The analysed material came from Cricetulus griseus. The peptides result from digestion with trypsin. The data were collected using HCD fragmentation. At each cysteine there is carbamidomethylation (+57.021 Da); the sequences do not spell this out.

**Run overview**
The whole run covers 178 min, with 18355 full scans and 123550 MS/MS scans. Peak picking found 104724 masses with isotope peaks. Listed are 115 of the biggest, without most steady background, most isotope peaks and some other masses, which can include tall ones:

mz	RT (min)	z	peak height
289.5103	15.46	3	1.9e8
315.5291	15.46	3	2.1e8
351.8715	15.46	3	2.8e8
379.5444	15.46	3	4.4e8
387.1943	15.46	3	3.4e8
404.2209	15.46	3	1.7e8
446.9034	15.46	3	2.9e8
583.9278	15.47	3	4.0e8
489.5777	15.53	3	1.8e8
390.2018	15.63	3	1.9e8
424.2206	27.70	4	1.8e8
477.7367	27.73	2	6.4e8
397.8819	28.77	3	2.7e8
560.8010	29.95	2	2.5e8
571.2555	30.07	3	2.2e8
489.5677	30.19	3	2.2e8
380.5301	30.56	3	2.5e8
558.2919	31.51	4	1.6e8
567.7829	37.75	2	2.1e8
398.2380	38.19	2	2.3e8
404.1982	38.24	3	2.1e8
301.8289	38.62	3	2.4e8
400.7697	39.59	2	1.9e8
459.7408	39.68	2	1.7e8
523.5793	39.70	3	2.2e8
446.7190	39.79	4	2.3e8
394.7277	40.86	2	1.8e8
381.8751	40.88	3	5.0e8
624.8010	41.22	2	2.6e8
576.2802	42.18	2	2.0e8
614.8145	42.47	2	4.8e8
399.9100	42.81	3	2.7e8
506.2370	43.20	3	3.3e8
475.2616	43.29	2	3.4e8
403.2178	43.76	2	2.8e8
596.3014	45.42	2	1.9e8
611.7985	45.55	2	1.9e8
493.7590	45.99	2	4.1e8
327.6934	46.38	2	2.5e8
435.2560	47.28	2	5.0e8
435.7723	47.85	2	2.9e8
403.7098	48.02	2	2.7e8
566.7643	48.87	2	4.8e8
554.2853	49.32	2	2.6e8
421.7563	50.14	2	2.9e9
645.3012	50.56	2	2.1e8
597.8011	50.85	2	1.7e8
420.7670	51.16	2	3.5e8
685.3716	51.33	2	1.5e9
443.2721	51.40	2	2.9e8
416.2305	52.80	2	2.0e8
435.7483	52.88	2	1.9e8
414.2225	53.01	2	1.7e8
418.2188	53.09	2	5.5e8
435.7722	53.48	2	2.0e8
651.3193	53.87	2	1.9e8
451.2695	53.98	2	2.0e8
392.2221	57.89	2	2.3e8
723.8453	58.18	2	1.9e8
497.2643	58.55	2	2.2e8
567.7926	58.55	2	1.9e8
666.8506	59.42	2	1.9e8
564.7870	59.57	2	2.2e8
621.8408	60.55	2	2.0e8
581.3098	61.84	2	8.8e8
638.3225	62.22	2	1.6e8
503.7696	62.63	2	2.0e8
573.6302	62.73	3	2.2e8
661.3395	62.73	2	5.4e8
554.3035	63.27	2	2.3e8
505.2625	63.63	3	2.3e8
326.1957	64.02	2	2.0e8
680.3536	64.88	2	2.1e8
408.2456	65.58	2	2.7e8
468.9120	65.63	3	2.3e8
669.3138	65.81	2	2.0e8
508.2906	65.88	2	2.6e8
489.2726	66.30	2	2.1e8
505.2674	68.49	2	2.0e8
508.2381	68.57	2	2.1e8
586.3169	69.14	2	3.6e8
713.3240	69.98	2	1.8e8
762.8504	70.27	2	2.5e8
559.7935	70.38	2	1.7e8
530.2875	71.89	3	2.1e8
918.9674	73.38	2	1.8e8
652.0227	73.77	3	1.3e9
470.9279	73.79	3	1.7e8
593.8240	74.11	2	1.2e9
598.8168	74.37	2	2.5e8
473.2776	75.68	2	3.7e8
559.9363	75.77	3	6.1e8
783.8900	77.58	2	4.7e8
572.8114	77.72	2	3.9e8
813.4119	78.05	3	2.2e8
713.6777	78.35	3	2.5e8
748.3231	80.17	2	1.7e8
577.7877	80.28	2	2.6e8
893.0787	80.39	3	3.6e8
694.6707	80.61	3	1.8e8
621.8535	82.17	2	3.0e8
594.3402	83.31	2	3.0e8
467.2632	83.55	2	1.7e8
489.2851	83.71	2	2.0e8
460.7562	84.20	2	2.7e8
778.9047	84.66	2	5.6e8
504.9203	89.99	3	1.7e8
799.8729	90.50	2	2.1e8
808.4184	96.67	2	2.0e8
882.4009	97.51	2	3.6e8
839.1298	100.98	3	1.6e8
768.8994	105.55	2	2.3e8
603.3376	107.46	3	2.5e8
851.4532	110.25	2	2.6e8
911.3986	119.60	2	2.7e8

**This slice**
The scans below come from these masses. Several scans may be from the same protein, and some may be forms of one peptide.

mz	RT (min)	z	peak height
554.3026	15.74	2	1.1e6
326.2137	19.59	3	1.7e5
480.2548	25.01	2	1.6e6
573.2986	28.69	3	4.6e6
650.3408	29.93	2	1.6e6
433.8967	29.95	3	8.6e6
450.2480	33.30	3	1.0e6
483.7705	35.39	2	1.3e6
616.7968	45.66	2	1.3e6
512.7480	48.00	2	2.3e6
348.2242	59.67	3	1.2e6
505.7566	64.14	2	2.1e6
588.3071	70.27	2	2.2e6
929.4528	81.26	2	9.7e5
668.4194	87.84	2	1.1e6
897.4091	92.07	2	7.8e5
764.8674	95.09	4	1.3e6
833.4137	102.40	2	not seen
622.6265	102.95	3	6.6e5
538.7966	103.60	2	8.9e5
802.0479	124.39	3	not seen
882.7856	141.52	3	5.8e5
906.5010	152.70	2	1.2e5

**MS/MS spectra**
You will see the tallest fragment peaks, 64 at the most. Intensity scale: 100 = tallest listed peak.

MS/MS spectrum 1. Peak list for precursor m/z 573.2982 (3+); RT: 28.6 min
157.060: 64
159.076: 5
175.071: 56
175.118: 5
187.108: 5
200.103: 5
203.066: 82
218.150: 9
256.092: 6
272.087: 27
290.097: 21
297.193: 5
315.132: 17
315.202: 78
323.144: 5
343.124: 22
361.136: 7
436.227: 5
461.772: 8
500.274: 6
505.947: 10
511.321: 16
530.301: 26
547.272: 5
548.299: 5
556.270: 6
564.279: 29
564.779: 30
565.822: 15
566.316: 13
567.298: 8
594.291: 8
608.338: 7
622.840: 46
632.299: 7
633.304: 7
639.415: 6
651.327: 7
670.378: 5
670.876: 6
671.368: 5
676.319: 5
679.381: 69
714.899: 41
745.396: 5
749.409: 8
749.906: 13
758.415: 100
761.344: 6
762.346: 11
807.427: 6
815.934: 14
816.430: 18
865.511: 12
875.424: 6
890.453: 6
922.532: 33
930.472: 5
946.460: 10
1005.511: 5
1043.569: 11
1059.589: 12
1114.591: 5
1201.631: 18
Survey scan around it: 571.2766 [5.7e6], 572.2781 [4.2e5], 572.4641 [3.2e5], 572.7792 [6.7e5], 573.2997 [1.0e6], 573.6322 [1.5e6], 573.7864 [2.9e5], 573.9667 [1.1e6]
Interpreted peaks: 218.150 (y2+), 315.202 (y3+), 511.321 (y5+), 639.415 (y6+), 865.511 (y8+), 922.532 (y9+), 461.772 (y9++), 1059.589 (y10+), 530.301 (y10++), 565.822 (y11++), 622.840 (y12++), 679.381 (y13++), 714.899 (y14++), 758.415 (y15++), 505.947 (y15+++), 815.934 (y16++), 203.066 (b2+), 290.097 (b3+), 361.136 (b4+), 297.193 (y3-H2O+), 670.378 (y13-H2O++), 749.409 (y15-H2O++), 749.906 (y15-NH3++), 272.087 (b3-H2O+), 343.124 (b4-H2O+), 175.071 (a2+), 567.298 (p-H2O+++), 159.076 (int. SA), 323.144 (int. NAH), 436.227 (int. LNAH), 670.876 (y13-H2O++ isotope), 816.430 (y16++ isotope)
First choice: SDSALNAHGPEKPVPAK, 0.99
Protein: DNA topoisomerase 2-alpha (TOP2A, P41515)

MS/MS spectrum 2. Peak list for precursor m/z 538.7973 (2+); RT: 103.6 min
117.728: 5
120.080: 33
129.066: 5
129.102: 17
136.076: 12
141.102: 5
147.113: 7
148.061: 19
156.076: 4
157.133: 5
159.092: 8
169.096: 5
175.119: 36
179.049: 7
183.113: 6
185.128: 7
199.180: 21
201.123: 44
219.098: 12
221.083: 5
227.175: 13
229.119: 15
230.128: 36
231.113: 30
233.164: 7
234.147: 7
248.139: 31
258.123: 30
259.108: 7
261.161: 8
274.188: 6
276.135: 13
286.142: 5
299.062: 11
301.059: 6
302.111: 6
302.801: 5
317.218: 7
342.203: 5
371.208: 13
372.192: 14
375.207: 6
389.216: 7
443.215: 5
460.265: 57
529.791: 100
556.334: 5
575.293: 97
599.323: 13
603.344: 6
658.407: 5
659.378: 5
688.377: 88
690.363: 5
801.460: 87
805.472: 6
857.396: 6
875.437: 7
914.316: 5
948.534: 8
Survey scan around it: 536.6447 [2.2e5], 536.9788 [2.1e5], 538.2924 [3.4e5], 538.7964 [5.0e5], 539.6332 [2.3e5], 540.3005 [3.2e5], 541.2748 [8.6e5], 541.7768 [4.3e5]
Interpreted peaks: 175.119 (y1+), 274.188 (y2+), 460.265 (y3+), 575.293 (y4+), 688.377 (y5+), 801.460 (y6+), 948.534 (y7+), 276.135 (b2+), 389.216 (b3+), 258.123 (b2-H2O+), 259.108 (b2-NH3+), 371.208 (b3-H2O+), 372.192 (b3-NH3+), 599.323 (b5-H2O+), 248.139 (a2+), 529.791 (p-H2O++), 199.180 (int. LI-CO), 201.123 (int. ID-CO), 227.175 (int. LI), 229.119 (int. ID), 233.164 (int. FL-CO), 261.161 (int. FL), 302.111 (int. DW), 342.203 (int. LID), 120.080 (Imm-F), 159.092 (Imm-W)
First choice: QFLIDWVR, 0.99
Protein: ATP-dependent RNA helicase DHX29 (DHX29, A0A061IH80)

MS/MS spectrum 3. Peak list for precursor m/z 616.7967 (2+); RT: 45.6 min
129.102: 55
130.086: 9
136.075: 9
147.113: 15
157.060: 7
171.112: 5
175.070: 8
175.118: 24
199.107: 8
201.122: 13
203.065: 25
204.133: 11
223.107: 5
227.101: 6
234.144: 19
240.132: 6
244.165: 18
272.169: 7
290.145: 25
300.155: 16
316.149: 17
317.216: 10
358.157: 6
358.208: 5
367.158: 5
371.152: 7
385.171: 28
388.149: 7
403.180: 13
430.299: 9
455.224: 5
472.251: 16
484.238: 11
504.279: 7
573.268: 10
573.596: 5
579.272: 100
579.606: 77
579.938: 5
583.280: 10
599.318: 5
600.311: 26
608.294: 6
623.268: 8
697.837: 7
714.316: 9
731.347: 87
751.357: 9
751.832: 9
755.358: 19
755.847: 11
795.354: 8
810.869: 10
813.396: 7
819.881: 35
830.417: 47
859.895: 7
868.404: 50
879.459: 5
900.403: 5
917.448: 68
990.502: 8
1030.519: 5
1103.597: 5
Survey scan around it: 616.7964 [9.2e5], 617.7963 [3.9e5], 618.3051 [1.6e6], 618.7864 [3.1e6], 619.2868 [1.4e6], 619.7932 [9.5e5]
Interpreted peaks: 147.113 (y1+), 244.165 (y2+), 358.208 (y3+), 472.251 (y4+), 600.311 (y5+), 731.347 (y6+), 830.417 (y7+), 917.448 (y8+), 1030.519 (y9+), 203.065 (b2+), 316.149 (b3+), 403.180 (b4+), 129.102 (y1-H2O+), 130.086 (y1-NH3+), 455.224 (y4-NH3+), 583.280 (y5-NH3+), 714.316 (y6-NH3+), 813.396 (y7-NH3+), 385.171 (b4-H2O+), 484.238 (b5-H2O+), 175.070 (a2+), 608.294 (p-NH3++)
First choice: SDLSVMQNNPK, 0.99
Protein: U3 small nucleolar RNA-associated protein 14-like A (I79_004966, G3H3X5)

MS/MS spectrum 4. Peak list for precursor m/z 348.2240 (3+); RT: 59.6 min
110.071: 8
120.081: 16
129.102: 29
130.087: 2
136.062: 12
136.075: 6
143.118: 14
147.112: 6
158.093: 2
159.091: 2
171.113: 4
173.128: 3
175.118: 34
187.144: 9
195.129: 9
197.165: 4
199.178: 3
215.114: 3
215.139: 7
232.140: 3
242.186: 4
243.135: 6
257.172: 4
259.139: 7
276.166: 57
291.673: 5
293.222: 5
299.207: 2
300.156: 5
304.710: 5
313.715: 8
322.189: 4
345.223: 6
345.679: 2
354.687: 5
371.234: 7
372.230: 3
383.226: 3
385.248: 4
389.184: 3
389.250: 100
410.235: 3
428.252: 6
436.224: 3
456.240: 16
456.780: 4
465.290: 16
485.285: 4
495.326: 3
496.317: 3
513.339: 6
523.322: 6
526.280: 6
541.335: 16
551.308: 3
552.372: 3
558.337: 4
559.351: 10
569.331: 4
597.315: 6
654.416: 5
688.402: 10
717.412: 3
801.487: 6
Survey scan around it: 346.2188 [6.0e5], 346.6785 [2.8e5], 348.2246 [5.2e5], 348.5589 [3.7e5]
Interpreted peaks: 175.118 (y1+), 276.166 (y2+), 389.250 (y3+), 195.129 (y3++), 559.351 (y5+), 688.402 (y6+), 801.487 (y7+), 465.290 (y8++), 242.186 (b2+), 541.335 (b5+), 654.416 (b6+), 158.093 (y1-NH3+), 259.139 (y2-NH3+), 371.234 (y3-H2O+), 372.230 (y3-NH3+), 456.780 (y8-NH3++), 523.322 (b5-H2O+), 513.339 (a5+), 143.118 (int. GI-CO), 171.113 (int. GI), 187.144 (int. IT-CO), 215.139 (int. IT), 243.135 (int. LE), 300.156 (int. LEG), 428.252 (int. KLEG)
First choice: IKLEGIITR, 0.99
Protein: Structural maintenance of chromosomes protein (Smc3, A0A9J7FPC2)

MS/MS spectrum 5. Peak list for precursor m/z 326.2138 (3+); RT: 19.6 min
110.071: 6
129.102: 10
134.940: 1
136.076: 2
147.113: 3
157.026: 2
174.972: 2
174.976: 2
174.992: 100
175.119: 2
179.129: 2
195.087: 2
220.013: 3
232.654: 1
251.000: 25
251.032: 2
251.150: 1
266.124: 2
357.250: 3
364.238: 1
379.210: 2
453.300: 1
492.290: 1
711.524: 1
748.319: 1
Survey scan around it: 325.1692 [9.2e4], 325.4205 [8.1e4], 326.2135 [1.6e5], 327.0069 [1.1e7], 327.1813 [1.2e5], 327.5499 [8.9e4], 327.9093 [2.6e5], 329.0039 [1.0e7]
Interpreted peaks: 147.113 (y1+), 357.250 (y3+), 179.129 (y3++), 453.300 (y8++), 266.124 (b3+), 379.210 (b4+), 492.290 (b5+), 129.102 (y1-H2O+), 110.071 (Imm-H)
First choice: AGHIIKPIK, 0.90
Protein: U3 small nucleolar RNA-associated protein 14-like A (I79_004966, G3H3X5)

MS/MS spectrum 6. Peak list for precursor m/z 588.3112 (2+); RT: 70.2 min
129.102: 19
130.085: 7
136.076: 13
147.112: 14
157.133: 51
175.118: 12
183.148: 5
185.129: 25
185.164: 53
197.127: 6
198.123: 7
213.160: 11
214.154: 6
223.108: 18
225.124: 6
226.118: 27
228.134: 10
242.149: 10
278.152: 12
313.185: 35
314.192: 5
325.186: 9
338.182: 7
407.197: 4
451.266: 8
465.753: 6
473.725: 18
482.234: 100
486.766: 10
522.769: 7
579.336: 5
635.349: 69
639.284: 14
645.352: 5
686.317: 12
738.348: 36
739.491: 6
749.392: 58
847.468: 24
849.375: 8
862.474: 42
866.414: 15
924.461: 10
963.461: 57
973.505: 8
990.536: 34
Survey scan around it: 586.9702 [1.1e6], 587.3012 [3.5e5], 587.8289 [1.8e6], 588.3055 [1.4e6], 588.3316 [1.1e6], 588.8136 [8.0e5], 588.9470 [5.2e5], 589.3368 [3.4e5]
Interpreted peaks: 147.112 (y1+), 278.152 (y2+), 407.197 (y3+), 639.284 (y5+), 738.348 (y6+), 866.414 (y7+), 963.461 (y8+), 482.234 (y8++), 213.160 (b2+), 129.102 (y1-H2O+), 130.085 (y1-NH3+), 849.375 (y7-NH3+), 473.725 (y8-NH3++), 185.164 (a2+), 325.186 (int. PQV), 686.317 (int. PQVTME)
First choice: VIPQVTMEMK, 0.99
Protein: DNA topoisomerase 2-alpha (TOP2A, P41515)

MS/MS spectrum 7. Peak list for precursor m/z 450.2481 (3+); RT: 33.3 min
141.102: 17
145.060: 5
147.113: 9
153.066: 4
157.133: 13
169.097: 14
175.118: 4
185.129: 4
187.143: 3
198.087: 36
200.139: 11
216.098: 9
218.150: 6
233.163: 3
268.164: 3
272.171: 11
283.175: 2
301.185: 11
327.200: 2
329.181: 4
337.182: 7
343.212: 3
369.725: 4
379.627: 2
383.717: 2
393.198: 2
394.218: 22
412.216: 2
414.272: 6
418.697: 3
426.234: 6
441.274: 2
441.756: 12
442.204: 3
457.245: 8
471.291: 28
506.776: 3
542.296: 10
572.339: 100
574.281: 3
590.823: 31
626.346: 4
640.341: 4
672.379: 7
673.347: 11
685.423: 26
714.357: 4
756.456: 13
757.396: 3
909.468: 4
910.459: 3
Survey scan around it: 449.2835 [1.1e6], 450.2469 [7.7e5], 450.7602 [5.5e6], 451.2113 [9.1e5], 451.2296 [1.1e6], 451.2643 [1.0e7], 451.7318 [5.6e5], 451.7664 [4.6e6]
Interpreted peaks: 175.118 (y1+), 272.171 (y2+), 457.245 (y8++), 506.776 (y9++), 542.296 (y10++), 590.823 (y11++), 394.218 (y11+++), 626.346 (y12++), 169.097 (b2+), 337.182 (b4+), 141.102 (a2+), 268.164 (int. PAV)
First choice: PAPAVPTGTREPR, 0.99
Protein: ATP-dependent RNA helicase DHX29 (DHX29, A0A061IH80)

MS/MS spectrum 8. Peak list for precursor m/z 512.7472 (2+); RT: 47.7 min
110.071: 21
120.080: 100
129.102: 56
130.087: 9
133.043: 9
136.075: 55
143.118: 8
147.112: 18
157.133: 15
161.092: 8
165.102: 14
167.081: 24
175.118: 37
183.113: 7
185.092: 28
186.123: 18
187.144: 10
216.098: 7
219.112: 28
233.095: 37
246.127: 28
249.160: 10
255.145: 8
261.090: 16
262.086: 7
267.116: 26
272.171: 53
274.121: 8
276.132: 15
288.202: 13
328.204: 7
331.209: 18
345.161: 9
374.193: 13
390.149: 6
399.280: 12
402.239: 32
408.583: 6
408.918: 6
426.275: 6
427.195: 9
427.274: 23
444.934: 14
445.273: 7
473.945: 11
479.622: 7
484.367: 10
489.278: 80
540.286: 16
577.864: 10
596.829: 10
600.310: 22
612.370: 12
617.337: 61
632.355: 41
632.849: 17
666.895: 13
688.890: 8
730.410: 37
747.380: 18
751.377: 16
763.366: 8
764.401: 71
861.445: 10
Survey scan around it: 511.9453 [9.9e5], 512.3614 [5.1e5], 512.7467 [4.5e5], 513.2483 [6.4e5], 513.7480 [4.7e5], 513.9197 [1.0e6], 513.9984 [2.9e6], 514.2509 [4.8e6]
Interpreted peaks: 175.118 (y1+), 331.209 (y3+), 402.239 (y4+), 489.278 (y5+), 617.337 (y6+), 764.401 (y7+), 261.090 (b2+), 600.310 (y6-NH3+), 747.380 (y7-NH3+), 374.193 (y7-NH3++), 390.149 (b3-H2O+), 233.095 (a2+), 216.098 (int. SAG), 120.080 (Imm-F)
First choice: EMFQSAGVR, 0.99
Protein: CCA tRNA nucleotidyltransferase 1, mitochondrial (Trnt1, G3H337)

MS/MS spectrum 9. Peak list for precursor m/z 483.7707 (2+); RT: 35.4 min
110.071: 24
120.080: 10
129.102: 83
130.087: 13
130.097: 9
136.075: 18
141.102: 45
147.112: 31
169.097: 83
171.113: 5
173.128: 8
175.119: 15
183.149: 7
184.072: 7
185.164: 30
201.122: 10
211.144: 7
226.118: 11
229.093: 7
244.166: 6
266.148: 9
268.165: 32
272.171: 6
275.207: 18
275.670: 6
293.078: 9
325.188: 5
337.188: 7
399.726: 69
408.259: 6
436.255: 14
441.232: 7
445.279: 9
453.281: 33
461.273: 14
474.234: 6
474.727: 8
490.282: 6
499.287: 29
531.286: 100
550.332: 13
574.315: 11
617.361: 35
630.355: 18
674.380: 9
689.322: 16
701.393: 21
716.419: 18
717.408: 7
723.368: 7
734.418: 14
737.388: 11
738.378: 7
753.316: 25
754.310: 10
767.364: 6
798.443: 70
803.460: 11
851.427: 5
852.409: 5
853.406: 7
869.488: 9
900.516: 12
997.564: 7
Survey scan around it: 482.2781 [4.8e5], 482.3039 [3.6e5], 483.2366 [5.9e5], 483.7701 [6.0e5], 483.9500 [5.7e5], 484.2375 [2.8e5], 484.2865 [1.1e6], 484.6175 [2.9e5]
Relative to scan 7, the neutral mass is about 382.20 Da lighter. Shared peaks include that scan's b2+, b4+ and y1+. Shifted by that mass, divided by the ion's charge: scan 7's y11++ to 399.726 (y8++ here).
Interpreted peaks: 175.119 (y1+), 531.286 (y5+), 630.355 (y6+), 701.393 (y7+), 798.443 (y8+), 399.726 (y8++), 869.488 (y9+), 169.097 (b2+), 266.148 (b3+), 337.188 (b4+), 436.255 (b5+), 141.102 (a2+), 408.259 (a5+), 268.165 (int. PAV)
First choice: PAPAVPTGTR, 0.99
Protein: ATP-dependent RNA helicase DHX29 (DHX29, A0A061IH80)

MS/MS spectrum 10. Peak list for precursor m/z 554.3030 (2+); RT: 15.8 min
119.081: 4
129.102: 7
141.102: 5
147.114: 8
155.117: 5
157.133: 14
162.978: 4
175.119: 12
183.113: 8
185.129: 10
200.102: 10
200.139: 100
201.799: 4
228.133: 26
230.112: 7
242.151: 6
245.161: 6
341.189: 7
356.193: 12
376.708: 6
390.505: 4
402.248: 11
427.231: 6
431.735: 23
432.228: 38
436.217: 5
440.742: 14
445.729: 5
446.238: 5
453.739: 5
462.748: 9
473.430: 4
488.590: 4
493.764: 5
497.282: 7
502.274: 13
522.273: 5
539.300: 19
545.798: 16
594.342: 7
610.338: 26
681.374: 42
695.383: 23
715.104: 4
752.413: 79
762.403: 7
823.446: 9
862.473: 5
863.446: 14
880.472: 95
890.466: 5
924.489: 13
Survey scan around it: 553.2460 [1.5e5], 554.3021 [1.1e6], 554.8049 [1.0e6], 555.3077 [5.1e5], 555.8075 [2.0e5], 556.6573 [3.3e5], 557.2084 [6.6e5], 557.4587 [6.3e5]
Interpreted peaks: 175.119 (y1+), 402.248 (y3+), 539.300 (y4+), 610.338 (y5+), 681.374 (y6+), 341.189 (y6++), 752.413 (y7+), 376.708 (y7++), 880.472 (y8+), 440.742 (y8++), 497.282 (y9++), 228.133 (b2+), 356.193 (b3+), 427.231 (b4+), 522.273 (y4-NH3+), 863.446 (y8-NH3+), 432.228 (y8-NH3++), 200.139 (a2+), 545.798 (p-NH3++), 200.102 (int. QA), 242.151 (int. IQ)
First choice: NIQAAAHQVR, 0.99
Protein: U3 small nucleolar RNA-associated protein 14-like A (I79_004966, G3H3X5)

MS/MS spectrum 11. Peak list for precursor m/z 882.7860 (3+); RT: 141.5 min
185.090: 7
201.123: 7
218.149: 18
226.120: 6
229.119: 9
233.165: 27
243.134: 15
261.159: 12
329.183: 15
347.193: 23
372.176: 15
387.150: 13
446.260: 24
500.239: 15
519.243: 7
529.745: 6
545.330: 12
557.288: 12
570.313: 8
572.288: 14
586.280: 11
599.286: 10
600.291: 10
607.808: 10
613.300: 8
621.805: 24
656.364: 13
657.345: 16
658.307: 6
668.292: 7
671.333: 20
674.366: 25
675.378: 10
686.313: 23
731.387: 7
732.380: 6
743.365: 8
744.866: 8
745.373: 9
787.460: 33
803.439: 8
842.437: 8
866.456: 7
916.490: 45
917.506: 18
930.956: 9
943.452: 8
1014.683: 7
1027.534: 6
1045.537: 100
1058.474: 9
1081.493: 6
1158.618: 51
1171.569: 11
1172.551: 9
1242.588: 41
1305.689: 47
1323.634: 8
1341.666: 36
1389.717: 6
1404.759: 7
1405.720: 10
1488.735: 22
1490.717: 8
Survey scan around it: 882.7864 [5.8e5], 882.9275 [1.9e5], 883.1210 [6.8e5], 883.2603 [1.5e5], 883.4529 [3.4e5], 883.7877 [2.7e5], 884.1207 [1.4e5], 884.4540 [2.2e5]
Interpreted peaks: 218.149 (y2+), 347.193 (y3+), 446.260 (y4+), 545.330 (y5+), 674.366 (y6+), 787.460 (y7+), 916.490 (y8+), 1045.537 (y9+), 1158.618 (y10+), 1305.689 (y11+), 1404.759 (y12+), 185.090 (b2+), 387.150 (b4+), 500.239 (b5+), 686.313 (b6+), 943.452 (b8+), 1058.474 (b9+), 529.745 (b9++), 1171.569 (b10+), 586.280 (b10++), 1242.588 (b11+), 621.805 (b11++), 1341.666 (b12+), 671.333 (b12++), 1488.735 (b13+), 744.866 (b13++), 201.123 (y2-NH3+), 329.183 (y3-H2O+), 656.364 (y6-H2O+), 657.345 (y6-NH3+), 1027.534 (y9-H2O+), 668.292 (b6-H2O+), 613.300 (b11-NH3++), 1323.634 (b12-H2O+), 229.119 (int. DL), 233.165 (int. FI-CO), 243.134 (int. IE), 261.159 (int. FI), 372.176 (int. IEE), 519.243 (int. FIEE), 745.373 (b13++ isotope)
First choice: SPSDLWKEDLAVFIEELEVVEAK, 0.99
Protein: DNA topoisomerase 2-alpha (TOP2A, P41515)

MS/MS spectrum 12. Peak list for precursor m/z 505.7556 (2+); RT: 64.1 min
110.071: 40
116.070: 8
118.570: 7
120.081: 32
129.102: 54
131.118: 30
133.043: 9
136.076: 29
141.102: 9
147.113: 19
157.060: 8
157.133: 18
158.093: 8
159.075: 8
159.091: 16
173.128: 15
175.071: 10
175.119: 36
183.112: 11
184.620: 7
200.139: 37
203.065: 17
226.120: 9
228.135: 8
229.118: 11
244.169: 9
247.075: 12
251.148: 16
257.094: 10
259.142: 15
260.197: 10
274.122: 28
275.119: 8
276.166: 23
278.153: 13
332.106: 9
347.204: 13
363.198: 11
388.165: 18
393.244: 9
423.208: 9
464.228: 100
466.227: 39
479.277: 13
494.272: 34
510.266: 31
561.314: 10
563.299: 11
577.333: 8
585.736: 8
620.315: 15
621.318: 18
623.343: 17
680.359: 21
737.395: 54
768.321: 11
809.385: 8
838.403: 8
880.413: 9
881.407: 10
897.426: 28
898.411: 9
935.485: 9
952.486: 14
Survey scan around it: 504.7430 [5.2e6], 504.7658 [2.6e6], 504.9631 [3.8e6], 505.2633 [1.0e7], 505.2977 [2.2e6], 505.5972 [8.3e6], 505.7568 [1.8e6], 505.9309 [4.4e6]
Interpreted peaks: 175.119 (y1+), 276.166 (y2+), 363.198 (y3+), 510.266 (y4+), 737.395 (y6+), 897.426 (y7+), 274.122 (b2+), 388.165 (b3+), 158.093 (y1-NH3+), 259.142 (y2-NH3+), 120.081 (Imm-F), 133.043 (Imm-C(cam))
First choice: LCNIFSTR, 0.99
Protein: DNA topoisomerase 2-alpha (TOP2A, P41515)

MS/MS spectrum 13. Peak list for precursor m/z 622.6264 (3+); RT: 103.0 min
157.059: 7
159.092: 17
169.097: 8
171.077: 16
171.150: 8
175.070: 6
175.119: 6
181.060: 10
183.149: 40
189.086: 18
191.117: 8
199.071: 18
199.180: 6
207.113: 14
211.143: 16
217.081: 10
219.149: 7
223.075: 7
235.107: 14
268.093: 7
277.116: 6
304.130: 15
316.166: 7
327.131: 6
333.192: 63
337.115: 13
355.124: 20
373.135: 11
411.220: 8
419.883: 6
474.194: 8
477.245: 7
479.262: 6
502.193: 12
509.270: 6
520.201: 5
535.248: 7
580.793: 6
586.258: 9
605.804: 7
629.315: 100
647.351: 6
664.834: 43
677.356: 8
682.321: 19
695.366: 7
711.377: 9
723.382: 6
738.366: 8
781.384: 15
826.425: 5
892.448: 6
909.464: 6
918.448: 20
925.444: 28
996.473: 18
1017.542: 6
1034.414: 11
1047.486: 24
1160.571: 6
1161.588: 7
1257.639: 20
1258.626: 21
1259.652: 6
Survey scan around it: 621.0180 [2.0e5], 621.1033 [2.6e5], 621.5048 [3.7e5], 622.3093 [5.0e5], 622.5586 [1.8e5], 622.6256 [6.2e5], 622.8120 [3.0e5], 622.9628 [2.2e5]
Interpreted peaks: 333.192 (y2+), 535.248 (y4+), 682.321 (y5+), 781.384 (y6+), 918.448 (y7+), 1047.486 (y8+), 1160.571 (y9+), 580.793 (y9++), 1257.639 (y10+), 629.315 (y10++), 664.834 (y11++), 738.366 (y12++), 217.081 (b2+), 316.166 (y2-NH3+), 199.071 (b2-H2O+), 373.135 (b4-H2O+), 520.201 (b5-H2O+), 189.086 (a2+), 157.059 (int. SS-H2O), 169.097 (int. AP), 175.070 (int. SS), 183.149 (int. PI-CO), 207.113 (int. SF-CO), 211.143 (int. PI), 235.107 (int. SF), 411.220 (int. APIE), 477.245 (int. PIEH), 479.262 (int. IEHV), 723.382 (int. PIEHVF), 159.092 (Imm-W)
First choice: ESSSFAPIEHVFSDWK, 0.99
Protein: U3 small nucleolar RNA-associated protein 14-like A (I79_004966, G3H3X5)

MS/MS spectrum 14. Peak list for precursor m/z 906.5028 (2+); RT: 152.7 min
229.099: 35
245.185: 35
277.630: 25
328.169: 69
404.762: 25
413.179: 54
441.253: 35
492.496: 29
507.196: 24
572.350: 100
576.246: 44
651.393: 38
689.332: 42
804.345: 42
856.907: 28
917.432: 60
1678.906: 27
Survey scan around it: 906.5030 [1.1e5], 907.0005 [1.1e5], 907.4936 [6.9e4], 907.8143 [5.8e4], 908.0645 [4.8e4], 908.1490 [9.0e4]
Interpreted peaks: 245.185 (y2+), 572.350 (y5+), 804.345 (b6+), 917.432 (b7+), 328.169 (int. PMV), 413.179 (int. PEW), 441.253 (int. IPMV), 576.246 (int. PEWY), 651.393 (int. PIIPMV), 689.332 (int. PEWYI)
First choice: VEPEWYIPIIPMVLI, 0.90
Protein: DNA topoisomerase 2-alpha (TOP2A, P41515)

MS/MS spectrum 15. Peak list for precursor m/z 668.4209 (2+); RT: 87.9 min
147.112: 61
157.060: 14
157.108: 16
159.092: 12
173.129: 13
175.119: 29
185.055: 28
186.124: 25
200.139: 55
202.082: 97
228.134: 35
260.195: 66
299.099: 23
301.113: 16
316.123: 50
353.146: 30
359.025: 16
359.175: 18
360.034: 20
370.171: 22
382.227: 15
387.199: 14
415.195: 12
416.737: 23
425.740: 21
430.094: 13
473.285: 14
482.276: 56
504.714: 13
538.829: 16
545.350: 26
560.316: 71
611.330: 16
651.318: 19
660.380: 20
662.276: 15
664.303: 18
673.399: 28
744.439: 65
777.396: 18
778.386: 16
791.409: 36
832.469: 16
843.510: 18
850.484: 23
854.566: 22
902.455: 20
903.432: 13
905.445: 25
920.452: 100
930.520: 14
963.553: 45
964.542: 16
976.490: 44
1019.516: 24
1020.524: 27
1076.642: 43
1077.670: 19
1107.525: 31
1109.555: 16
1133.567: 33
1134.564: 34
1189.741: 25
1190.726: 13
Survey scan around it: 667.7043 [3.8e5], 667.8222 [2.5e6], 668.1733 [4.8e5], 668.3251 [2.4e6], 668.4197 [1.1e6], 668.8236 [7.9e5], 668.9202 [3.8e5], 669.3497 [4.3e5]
Interpreted peaks: 147.112 (y1+), 260.195 (y2+), 854.566 (y8+), 482.276 (b4+), 382.227 (b7++), 850.484 (b8+), 425.740 (b8++), 963.553 (b9+), 1076.642 (b10+), 538.829 (b10++), 1189.741 (b11+), 832.469 (b8-H2O+), 416.737 (b8-H2O++), 473.285 (b9-H2O++)
First choice: RPIDPALSLLIK, 0.99
Protein: ESF1 homolog isoform X3 (Esf1, A0A9J7JV48)
Probable second peptide in the scan: SNNVEMDWVLK (2+), giving 202.082 (b2+), 316.123 (b3+), 415.195 (b4+), 791.409 (y6+), 920.452 (y7+), 1019.516 (y8+), 1133.567 (y9+)

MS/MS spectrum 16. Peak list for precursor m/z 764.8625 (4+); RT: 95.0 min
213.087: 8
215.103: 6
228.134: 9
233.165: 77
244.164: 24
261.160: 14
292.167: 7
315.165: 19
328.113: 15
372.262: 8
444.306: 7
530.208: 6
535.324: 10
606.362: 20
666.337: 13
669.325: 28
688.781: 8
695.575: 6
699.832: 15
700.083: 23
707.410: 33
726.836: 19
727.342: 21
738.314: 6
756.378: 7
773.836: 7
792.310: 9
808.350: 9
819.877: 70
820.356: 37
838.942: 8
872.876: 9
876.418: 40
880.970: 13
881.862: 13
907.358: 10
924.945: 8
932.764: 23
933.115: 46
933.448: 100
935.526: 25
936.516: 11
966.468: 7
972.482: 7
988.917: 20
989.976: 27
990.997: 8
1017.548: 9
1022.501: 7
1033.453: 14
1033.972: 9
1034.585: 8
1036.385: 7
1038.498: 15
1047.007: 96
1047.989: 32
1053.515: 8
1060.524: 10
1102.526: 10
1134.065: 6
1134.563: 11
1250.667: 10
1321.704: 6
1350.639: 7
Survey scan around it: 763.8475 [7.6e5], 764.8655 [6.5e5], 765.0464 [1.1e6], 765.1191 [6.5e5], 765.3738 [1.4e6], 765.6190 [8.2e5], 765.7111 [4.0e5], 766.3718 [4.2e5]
Interpreted peaks: 244.164 (y2+), 372.262 (y3+), 535.324 (y4+), 606.362 (y5+), 707.410 (y6+), 935.526 (y8+), 1034.585 (y9+), 1250.667 (y11+), 1321.704 (y12+), 880.970 (y16++), 1060.524 (y19++), 1134.065 (y20++), 756.378 (y20+++), 932.764 (y25+++), 699.832 (y25++++), 261.160 (b2+), 1017.548 (y9-NH3+), 233.165 (a2+), 328.113 (int. PDD), 530.208 (int. PDDTT), 700.083 (y25++++ isotope), 1134.563 (y20++ isotope)
First choice: FIPDDTTFDDEPKDVASEVDLTAYKPK, 0.90
Protein: ESF1 homolog isoform X3 (Esf1, A0A9J7JV48)

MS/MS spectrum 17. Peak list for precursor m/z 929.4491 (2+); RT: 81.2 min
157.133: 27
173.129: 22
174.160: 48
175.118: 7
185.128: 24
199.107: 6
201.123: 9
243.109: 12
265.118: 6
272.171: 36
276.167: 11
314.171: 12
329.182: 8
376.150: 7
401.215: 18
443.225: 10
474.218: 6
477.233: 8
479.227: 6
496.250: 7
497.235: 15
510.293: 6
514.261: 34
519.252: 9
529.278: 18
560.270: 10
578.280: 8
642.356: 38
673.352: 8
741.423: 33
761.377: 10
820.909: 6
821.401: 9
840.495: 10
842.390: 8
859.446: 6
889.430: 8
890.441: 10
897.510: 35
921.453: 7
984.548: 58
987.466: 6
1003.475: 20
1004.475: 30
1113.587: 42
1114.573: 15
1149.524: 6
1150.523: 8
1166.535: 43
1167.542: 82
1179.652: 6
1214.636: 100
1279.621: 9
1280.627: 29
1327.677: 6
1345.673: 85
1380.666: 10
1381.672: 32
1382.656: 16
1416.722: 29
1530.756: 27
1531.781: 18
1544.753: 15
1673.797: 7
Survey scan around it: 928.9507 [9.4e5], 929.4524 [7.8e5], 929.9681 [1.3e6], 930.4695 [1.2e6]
Interpreted peaks: 175.118 (y1+), 276.167 (y2+), 519.252 (y4+), 761.377 (y6+), 889.430 (y7+), 1003.475 (y8+), 1166.535 (y9+), 1279.621 (y10+), 1380.666 (y11+), 185.128 (b2+), 314.171 (b3+), 477.233 (b4+), 578.280 (b5+), 1149.524 (y9-NH3+), 560.270 (b5-H2O+), 673.352 (b6-H2O+), 157.133 (a2+), 1004.475 (y8+ isotope), 1150.523 (y9-NH3+ isotope), 1167.542 (y9+ isotope), 1280.627 (y10+ isotope), 1381.672 (y11+ isotope)
First choice: ALEYTIYNQELNETR at M+1, 0.80 or ALEYTIYN[Deamidated]QELNETR, 0.05
Protein: Structural maintenance of chromosomes protein (Smc3, A0A9J7FPC2)

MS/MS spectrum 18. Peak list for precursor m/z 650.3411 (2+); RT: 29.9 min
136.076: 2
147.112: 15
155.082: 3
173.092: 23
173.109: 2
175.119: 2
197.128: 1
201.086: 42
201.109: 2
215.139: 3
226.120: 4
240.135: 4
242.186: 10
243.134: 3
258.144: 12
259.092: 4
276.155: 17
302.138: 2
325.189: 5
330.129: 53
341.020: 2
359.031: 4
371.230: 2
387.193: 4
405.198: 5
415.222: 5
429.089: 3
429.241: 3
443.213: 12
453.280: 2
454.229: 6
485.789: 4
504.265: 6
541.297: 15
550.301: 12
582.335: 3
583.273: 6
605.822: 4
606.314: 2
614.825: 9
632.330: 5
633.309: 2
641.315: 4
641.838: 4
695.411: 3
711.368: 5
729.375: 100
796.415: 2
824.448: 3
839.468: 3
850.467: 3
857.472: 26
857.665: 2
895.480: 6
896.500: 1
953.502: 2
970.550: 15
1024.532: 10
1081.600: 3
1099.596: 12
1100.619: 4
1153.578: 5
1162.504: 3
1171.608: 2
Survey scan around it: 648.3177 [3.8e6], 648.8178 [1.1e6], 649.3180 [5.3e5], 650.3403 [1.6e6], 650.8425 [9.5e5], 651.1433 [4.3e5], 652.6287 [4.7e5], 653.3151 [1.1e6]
Interpreted peaks: 147.112 (y1+), 276.155 (y2+), 405.198 (y3+), 504.265 (y4+), 632.330 (y5+), 729.375 (y6+), 857.472 (y7+), 429.241 (y7++), 970.550 (y8+), 485.789 (y8++), 1099.596 (y9+), 550.301 (y9++), 614.825 (y10++), 201.086 (b2+), 330.129 (b3+), 443.213 (b4+), 796.415 (b7+), 895.480 (b8+), 1024.532 (b9+), 1153.578 (b10+), 258.144 (y2-H2O+), 387.193 (y3-H2O+), 711.368 (y6-H2O+), 839.468 (y7-H2O+), 1081.600 (y9-H2O+), 541.297 (y9-H2O++), 605.822 (y10-H2O++), 606.314 (y10-NH3++), 173.092 (a2+), 302.138 (a3+), 641.838 (p-NH3++), 215.139 (int. EL-CO), 226.120 (int. PQ), 242.186 (int. LK), 243.134 (int. EL), 259.092 (int. EE), 325.189 (int. PQV), 371.230 (int. ELK), 453.280 (int. KPQV), 454.229 (int. PQVE), 583.273 (int. PQVEE)
First choice: AEELKPQVEEK, 0.99
Protein: Ras GTPase-activating protein-binding protein 2 (H671_1g3433, A0A061IHV8)

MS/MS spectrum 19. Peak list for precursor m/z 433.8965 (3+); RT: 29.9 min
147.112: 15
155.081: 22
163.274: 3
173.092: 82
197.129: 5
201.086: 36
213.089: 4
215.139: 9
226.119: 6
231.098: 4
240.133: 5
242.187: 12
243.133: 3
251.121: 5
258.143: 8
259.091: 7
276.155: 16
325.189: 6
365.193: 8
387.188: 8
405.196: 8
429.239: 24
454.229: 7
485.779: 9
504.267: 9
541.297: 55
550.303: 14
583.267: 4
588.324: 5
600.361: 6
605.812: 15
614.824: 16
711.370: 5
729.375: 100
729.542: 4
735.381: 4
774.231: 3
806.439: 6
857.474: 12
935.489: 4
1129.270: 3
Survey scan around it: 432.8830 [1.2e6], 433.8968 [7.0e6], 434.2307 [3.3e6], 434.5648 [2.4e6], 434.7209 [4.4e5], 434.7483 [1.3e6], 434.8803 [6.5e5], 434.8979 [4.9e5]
Same neutral mass as scan 18, at another charge and at about the same time. Recurring here: that scan's y3+, y4+, y6+, y7+, y7++, y8++, y9++ and y10++.
Interpreted peaks: 147.112 (y1+), 276.155 (y2+), 405.196 (y3+), 504.267 (y4+), 729.375 (y6+), 365.193 (y6++), 857.474 (y7+), 429.239 (y7++), 485.779 (y8++), 550.303 (y9++), 614.824 (y10++), 201.086 (b2+), 258.143 (y2-H2O+), 387.188 (y3-H2O+), 711.370 (y6-H2O+), 541.297 (y9-H2O++), 605.812 (y10-H2O++), 173.092 (a2+), 215.139 (int. EL-CO), 226.119 (int. PQ), 231.098 (int. EE-CO), 242.187 (int. LK), 243.133 (int. EL), 259.091 (int. EE), 325.189 (int. PQV), 454.229 (int. PQVE), 583.267 (int. PQVEE)
First choice: AEELKPQVEEK, 0.99
Protein: Ras GTPase-activating protein-binding protein 2 (H671_1g3433, A0A061IHV8)

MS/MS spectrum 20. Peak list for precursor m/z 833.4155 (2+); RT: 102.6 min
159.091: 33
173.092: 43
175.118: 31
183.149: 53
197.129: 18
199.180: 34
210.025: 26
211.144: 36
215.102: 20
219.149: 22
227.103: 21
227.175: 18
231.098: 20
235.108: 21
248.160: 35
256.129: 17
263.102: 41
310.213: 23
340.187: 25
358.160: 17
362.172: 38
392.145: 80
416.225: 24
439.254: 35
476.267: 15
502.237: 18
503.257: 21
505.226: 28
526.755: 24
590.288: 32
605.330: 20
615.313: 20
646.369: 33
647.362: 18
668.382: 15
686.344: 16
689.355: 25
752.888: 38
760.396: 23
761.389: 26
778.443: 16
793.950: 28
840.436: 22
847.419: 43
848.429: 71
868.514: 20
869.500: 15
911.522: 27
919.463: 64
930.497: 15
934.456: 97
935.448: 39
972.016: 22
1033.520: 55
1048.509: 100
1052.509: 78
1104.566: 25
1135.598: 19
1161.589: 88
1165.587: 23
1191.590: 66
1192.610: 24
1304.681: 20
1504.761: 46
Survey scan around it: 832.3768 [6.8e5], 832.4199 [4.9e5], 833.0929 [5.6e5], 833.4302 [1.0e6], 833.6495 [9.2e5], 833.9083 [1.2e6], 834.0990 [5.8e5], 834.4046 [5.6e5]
Interpreted peaks: 175.118 (y1+), 416.225 (y4+), 503.257 (y5+), 590.288 (y6+), 689.355 (y7+), 760.396 (y8+), 847.419 (y9+), 934.456 (y10+), 1033.520 (y11+), 1104.566 (y12+), 1191.590 (y13+), 1304.681 (y14+), 215.102 (b2+), 362.172 (b3+), 615.313 (b6-H2O+)
First choice: DVFLSAVSSAVSSPGSR, 0.90
Protein: Tudor domain-containing protein 7 (H671_2g6181, A0A061IID8)
Probable second peptide in the scan: FDEILEASDGIMVAR (2+), giving 263.102 (b2+), 392.145 (b3+), 476.267 (y4+), 505.226 (b4+), 646.369 (y6+), 848.429 (y8+), 919.463 (y9+), 1048.509 (y10+), 1161.589 (y11+)

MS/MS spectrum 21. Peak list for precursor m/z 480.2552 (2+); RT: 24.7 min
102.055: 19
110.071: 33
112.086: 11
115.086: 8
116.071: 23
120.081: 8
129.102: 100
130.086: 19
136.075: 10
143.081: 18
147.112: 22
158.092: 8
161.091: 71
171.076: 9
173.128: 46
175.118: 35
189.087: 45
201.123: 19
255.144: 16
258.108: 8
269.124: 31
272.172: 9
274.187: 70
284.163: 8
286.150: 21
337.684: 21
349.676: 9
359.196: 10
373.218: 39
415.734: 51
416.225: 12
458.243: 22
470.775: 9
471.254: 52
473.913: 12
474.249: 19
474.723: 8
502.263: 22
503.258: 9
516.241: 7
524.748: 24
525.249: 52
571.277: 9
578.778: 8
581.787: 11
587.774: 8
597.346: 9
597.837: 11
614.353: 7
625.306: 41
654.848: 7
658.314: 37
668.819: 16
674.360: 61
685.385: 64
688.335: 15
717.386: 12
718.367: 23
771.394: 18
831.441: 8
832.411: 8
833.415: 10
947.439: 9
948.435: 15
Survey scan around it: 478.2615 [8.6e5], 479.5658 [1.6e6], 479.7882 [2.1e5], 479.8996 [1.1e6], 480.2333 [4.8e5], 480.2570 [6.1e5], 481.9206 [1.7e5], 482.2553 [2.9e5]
Interpreted peaks: 175.118 (y1+), 272.172 (y2+), 373.218 (y3+), 674.360 (y6+), 337.684 (y6++), 415.734 (y7++), 286.150 (b2+), 688.335 (b6+), 158.092 (y1-NH3+), 255.144 (y2-NH3+), 503.258 (y4-NH3+), 269.124 (b2-NH3+), 102.055 (a1+), 471.254 (p-H2O++), 112.086 (Imm-R-NH3), 120.081 (Imm-F)
First choice: ERPGFTPR, 0.98
Protein: Ras GTPase-activating protein-binding protein 2 (H671_1g3433, A0A061IHV8)
Probable second peptide in the scan: TSSLTDDSKEPTR (3+), giving 189.087 (b2+), 502.263 (y4+), 717.386 (y6+), 832.411 (y7+), 947.439 (y8+)

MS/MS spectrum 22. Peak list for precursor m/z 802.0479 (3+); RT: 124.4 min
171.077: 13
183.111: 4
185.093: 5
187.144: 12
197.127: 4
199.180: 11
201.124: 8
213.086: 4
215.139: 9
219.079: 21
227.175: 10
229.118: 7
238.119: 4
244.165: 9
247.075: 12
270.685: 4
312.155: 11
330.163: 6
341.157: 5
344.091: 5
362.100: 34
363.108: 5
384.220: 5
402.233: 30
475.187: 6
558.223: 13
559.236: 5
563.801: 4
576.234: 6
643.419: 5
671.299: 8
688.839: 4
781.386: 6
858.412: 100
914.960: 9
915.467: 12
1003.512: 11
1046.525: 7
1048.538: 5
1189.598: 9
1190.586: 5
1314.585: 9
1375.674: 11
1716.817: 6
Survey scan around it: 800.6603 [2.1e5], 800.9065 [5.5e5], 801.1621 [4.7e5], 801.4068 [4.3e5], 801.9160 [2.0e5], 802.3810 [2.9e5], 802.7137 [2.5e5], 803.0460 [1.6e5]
Interpreted peaks: 402.233 (y4+), 643.419 (y6+), 1003.512 (y10+), 1189.598 (y11+), 1375.674 (y13+), 781.386 (y14++), 858.412 (y16++), 914.960 (y17++), 247.075 (b2+), 362.100 (b3+), 475.187 (b4+), 576.234 (b5+), 201.124 (y2-NH3+), 384.220 (y4-H2O+), 344.091 (b3-H2O+), 558.223 (b5-H2O+), 671.299 (b6-H2O+), 219.079 (a2+), 185.093 (int. PS), 187.144 (int. LT-CO), 197.127 (int. LT-H2O), 215.139 (int. LT), 229.118 (int. DL), 915.467 (y17++ isotope)
First choice: DMDLTLPGWGEWGGMDLKPSAK, 0.99
Protein: U3 small nucleolar RNA-associated protein 14-like A (I79_004966, G3H3X5)

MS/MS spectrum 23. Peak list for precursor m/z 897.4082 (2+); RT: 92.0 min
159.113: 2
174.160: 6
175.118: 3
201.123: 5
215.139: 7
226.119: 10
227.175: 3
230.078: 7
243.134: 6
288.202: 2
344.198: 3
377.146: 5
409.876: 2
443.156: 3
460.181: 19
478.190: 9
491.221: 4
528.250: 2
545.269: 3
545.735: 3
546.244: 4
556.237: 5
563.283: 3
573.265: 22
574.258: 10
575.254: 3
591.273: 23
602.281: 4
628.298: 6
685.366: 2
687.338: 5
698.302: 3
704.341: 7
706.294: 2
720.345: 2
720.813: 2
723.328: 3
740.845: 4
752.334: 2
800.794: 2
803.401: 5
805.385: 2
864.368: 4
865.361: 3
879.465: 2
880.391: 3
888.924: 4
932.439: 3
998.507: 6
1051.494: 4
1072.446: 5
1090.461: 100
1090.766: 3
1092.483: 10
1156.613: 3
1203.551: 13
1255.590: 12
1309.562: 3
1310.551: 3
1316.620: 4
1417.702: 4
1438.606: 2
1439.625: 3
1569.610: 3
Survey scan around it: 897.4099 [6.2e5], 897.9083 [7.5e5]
Interpreted peaks: 175.118 (y1+), 491.221 (y4+), 803.401 (y7+), 932.439 (y8+), 1309.562 (y11+), 1438.606 (y12+), 243.134 (b2+), 573.265 (y5-NH3+), 215.139 (a2+)
First choice: ELLEDDFEVNVNDSR, 0.90
Protein: ESF1 homolog isoform X3 (Esf1, A0A9J7JV48)

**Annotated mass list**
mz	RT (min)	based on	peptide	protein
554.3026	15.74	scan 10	NIQAAAHQVR	U3 small nucleolar RNA-associated protein 14-like A (G3H3X5)
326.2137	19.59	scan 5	AGHIIKPIK	U3 small nucleolar RNA-associated protein 14-like A (G3H3X5)
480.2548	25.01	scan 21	ERPGFTPR	Ras GTPase-activating protein-binding protein 2 (A0A061IHV8)
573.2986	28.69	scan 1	SDSALNAHGPEKPVPAK	TOP2A
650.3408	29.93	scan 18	AEELKPQVEEK	Ras GTPase-activating protein-binding protein 2 (A0A061IHV8)
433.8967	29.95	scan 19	AEELKPQVEEK	Ras GTPase-activating protein-binding protein 2 (A0A061IHV8)
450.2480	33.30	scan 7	PAPAVPTGTREPR	DHX29
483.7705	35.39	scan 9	PAPAVPTGTR	DHX29
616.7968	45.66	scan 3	SDLSVMQNNPK	U3 small nucleolar RNA-associated protein 14-like A (G3H3X5)
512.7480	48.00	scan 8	EMFQSAGVR	Trnt1
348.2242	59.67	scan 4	IKLEGIITR	Smc3
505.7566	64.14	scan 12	LCNIFSTR	TOP2A
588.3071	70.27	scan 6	VIPQVTMEMK	TOP2A
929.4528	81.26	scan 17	ALEYTIYNQELNETR at M+1 (uncertain)	Smc3
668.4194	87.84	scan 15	RPIDPALSLLIK	Esf1
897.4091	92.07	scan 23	ELLEDDFEVNVNDSR	Esf1
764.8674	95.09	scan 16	FIPDDTTFDDEPKDVASEVDLTAYKPK	Esf1
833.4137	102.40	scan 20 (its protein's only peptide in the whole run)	DVFLSAVSSAVSSPGSR	Tudor domain-containing protein 7 (A0A061IID8) (rests on one peptide)
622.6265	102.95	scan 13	ESSSFAPIEHVFSDWK	U3 small nucleolar RNA-associated protein 14-like A (G3H3X5)
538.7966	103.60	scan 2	QFLIDWVR	DHX29
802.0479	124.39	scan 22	DMDLTLPGWGEWGGMDLKPSAK	U3 small nucleolar RNA-associated protein 14-like A (G3H3X5)
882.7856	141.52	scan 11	SPSDLWKEDLAVFIEELEVVEAK	TOP2A
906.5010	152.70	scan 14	VEPEWYIPIIPMVLI	TOP2A

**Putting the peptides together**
- Scans 1, 6, 11, 12 and 14: 5 peptides of DNA topoisomerase 2-alpha (TOP2A, P41515). These scans cover residues 168-175, 835-849, 1157-1179, 1214-1223 and 1438-1454 of its 1526 residues.
- Scans 2, 7 and 9: 3 peptides of ATP-dependent RNA helicase DHX29 (DHX29, A0A061IH80). These scans cover residues 44-56 and 378-385 of its 1405 residues.
- Scans 3, 5, 10, 13 and 22: 5 peptides of U3 small nucleolar RNA-associated protein 14-like A (I79_004966, G3H3X5). These scans cover residues 166-181, 621-642, 672-681, 723-731 and 743-753 of its 768 residues.
- Scans 4 and 17: 2 peptides of Structural maintenance of chromosomes protein (Smc3, A0A9J7FPC2). These scans cover residues 222-236 and 819-827 of its 1217 residues.
- Scans 15, 16 and 23: 3 peptides of ESF1 homolog isoform X3 (Esf1, A0A9J7JV48). These scans cover residues 453-479, 730-744 and 805-816 of its 834 residues.
- Scans 18, 19 and 21: 2 peptides of Ras GTPase-activating protein-binding protein 2 (H671_1g3433, A0A061IHV8). These scans cover residues 361-371 and 453-460 of its 637 residues.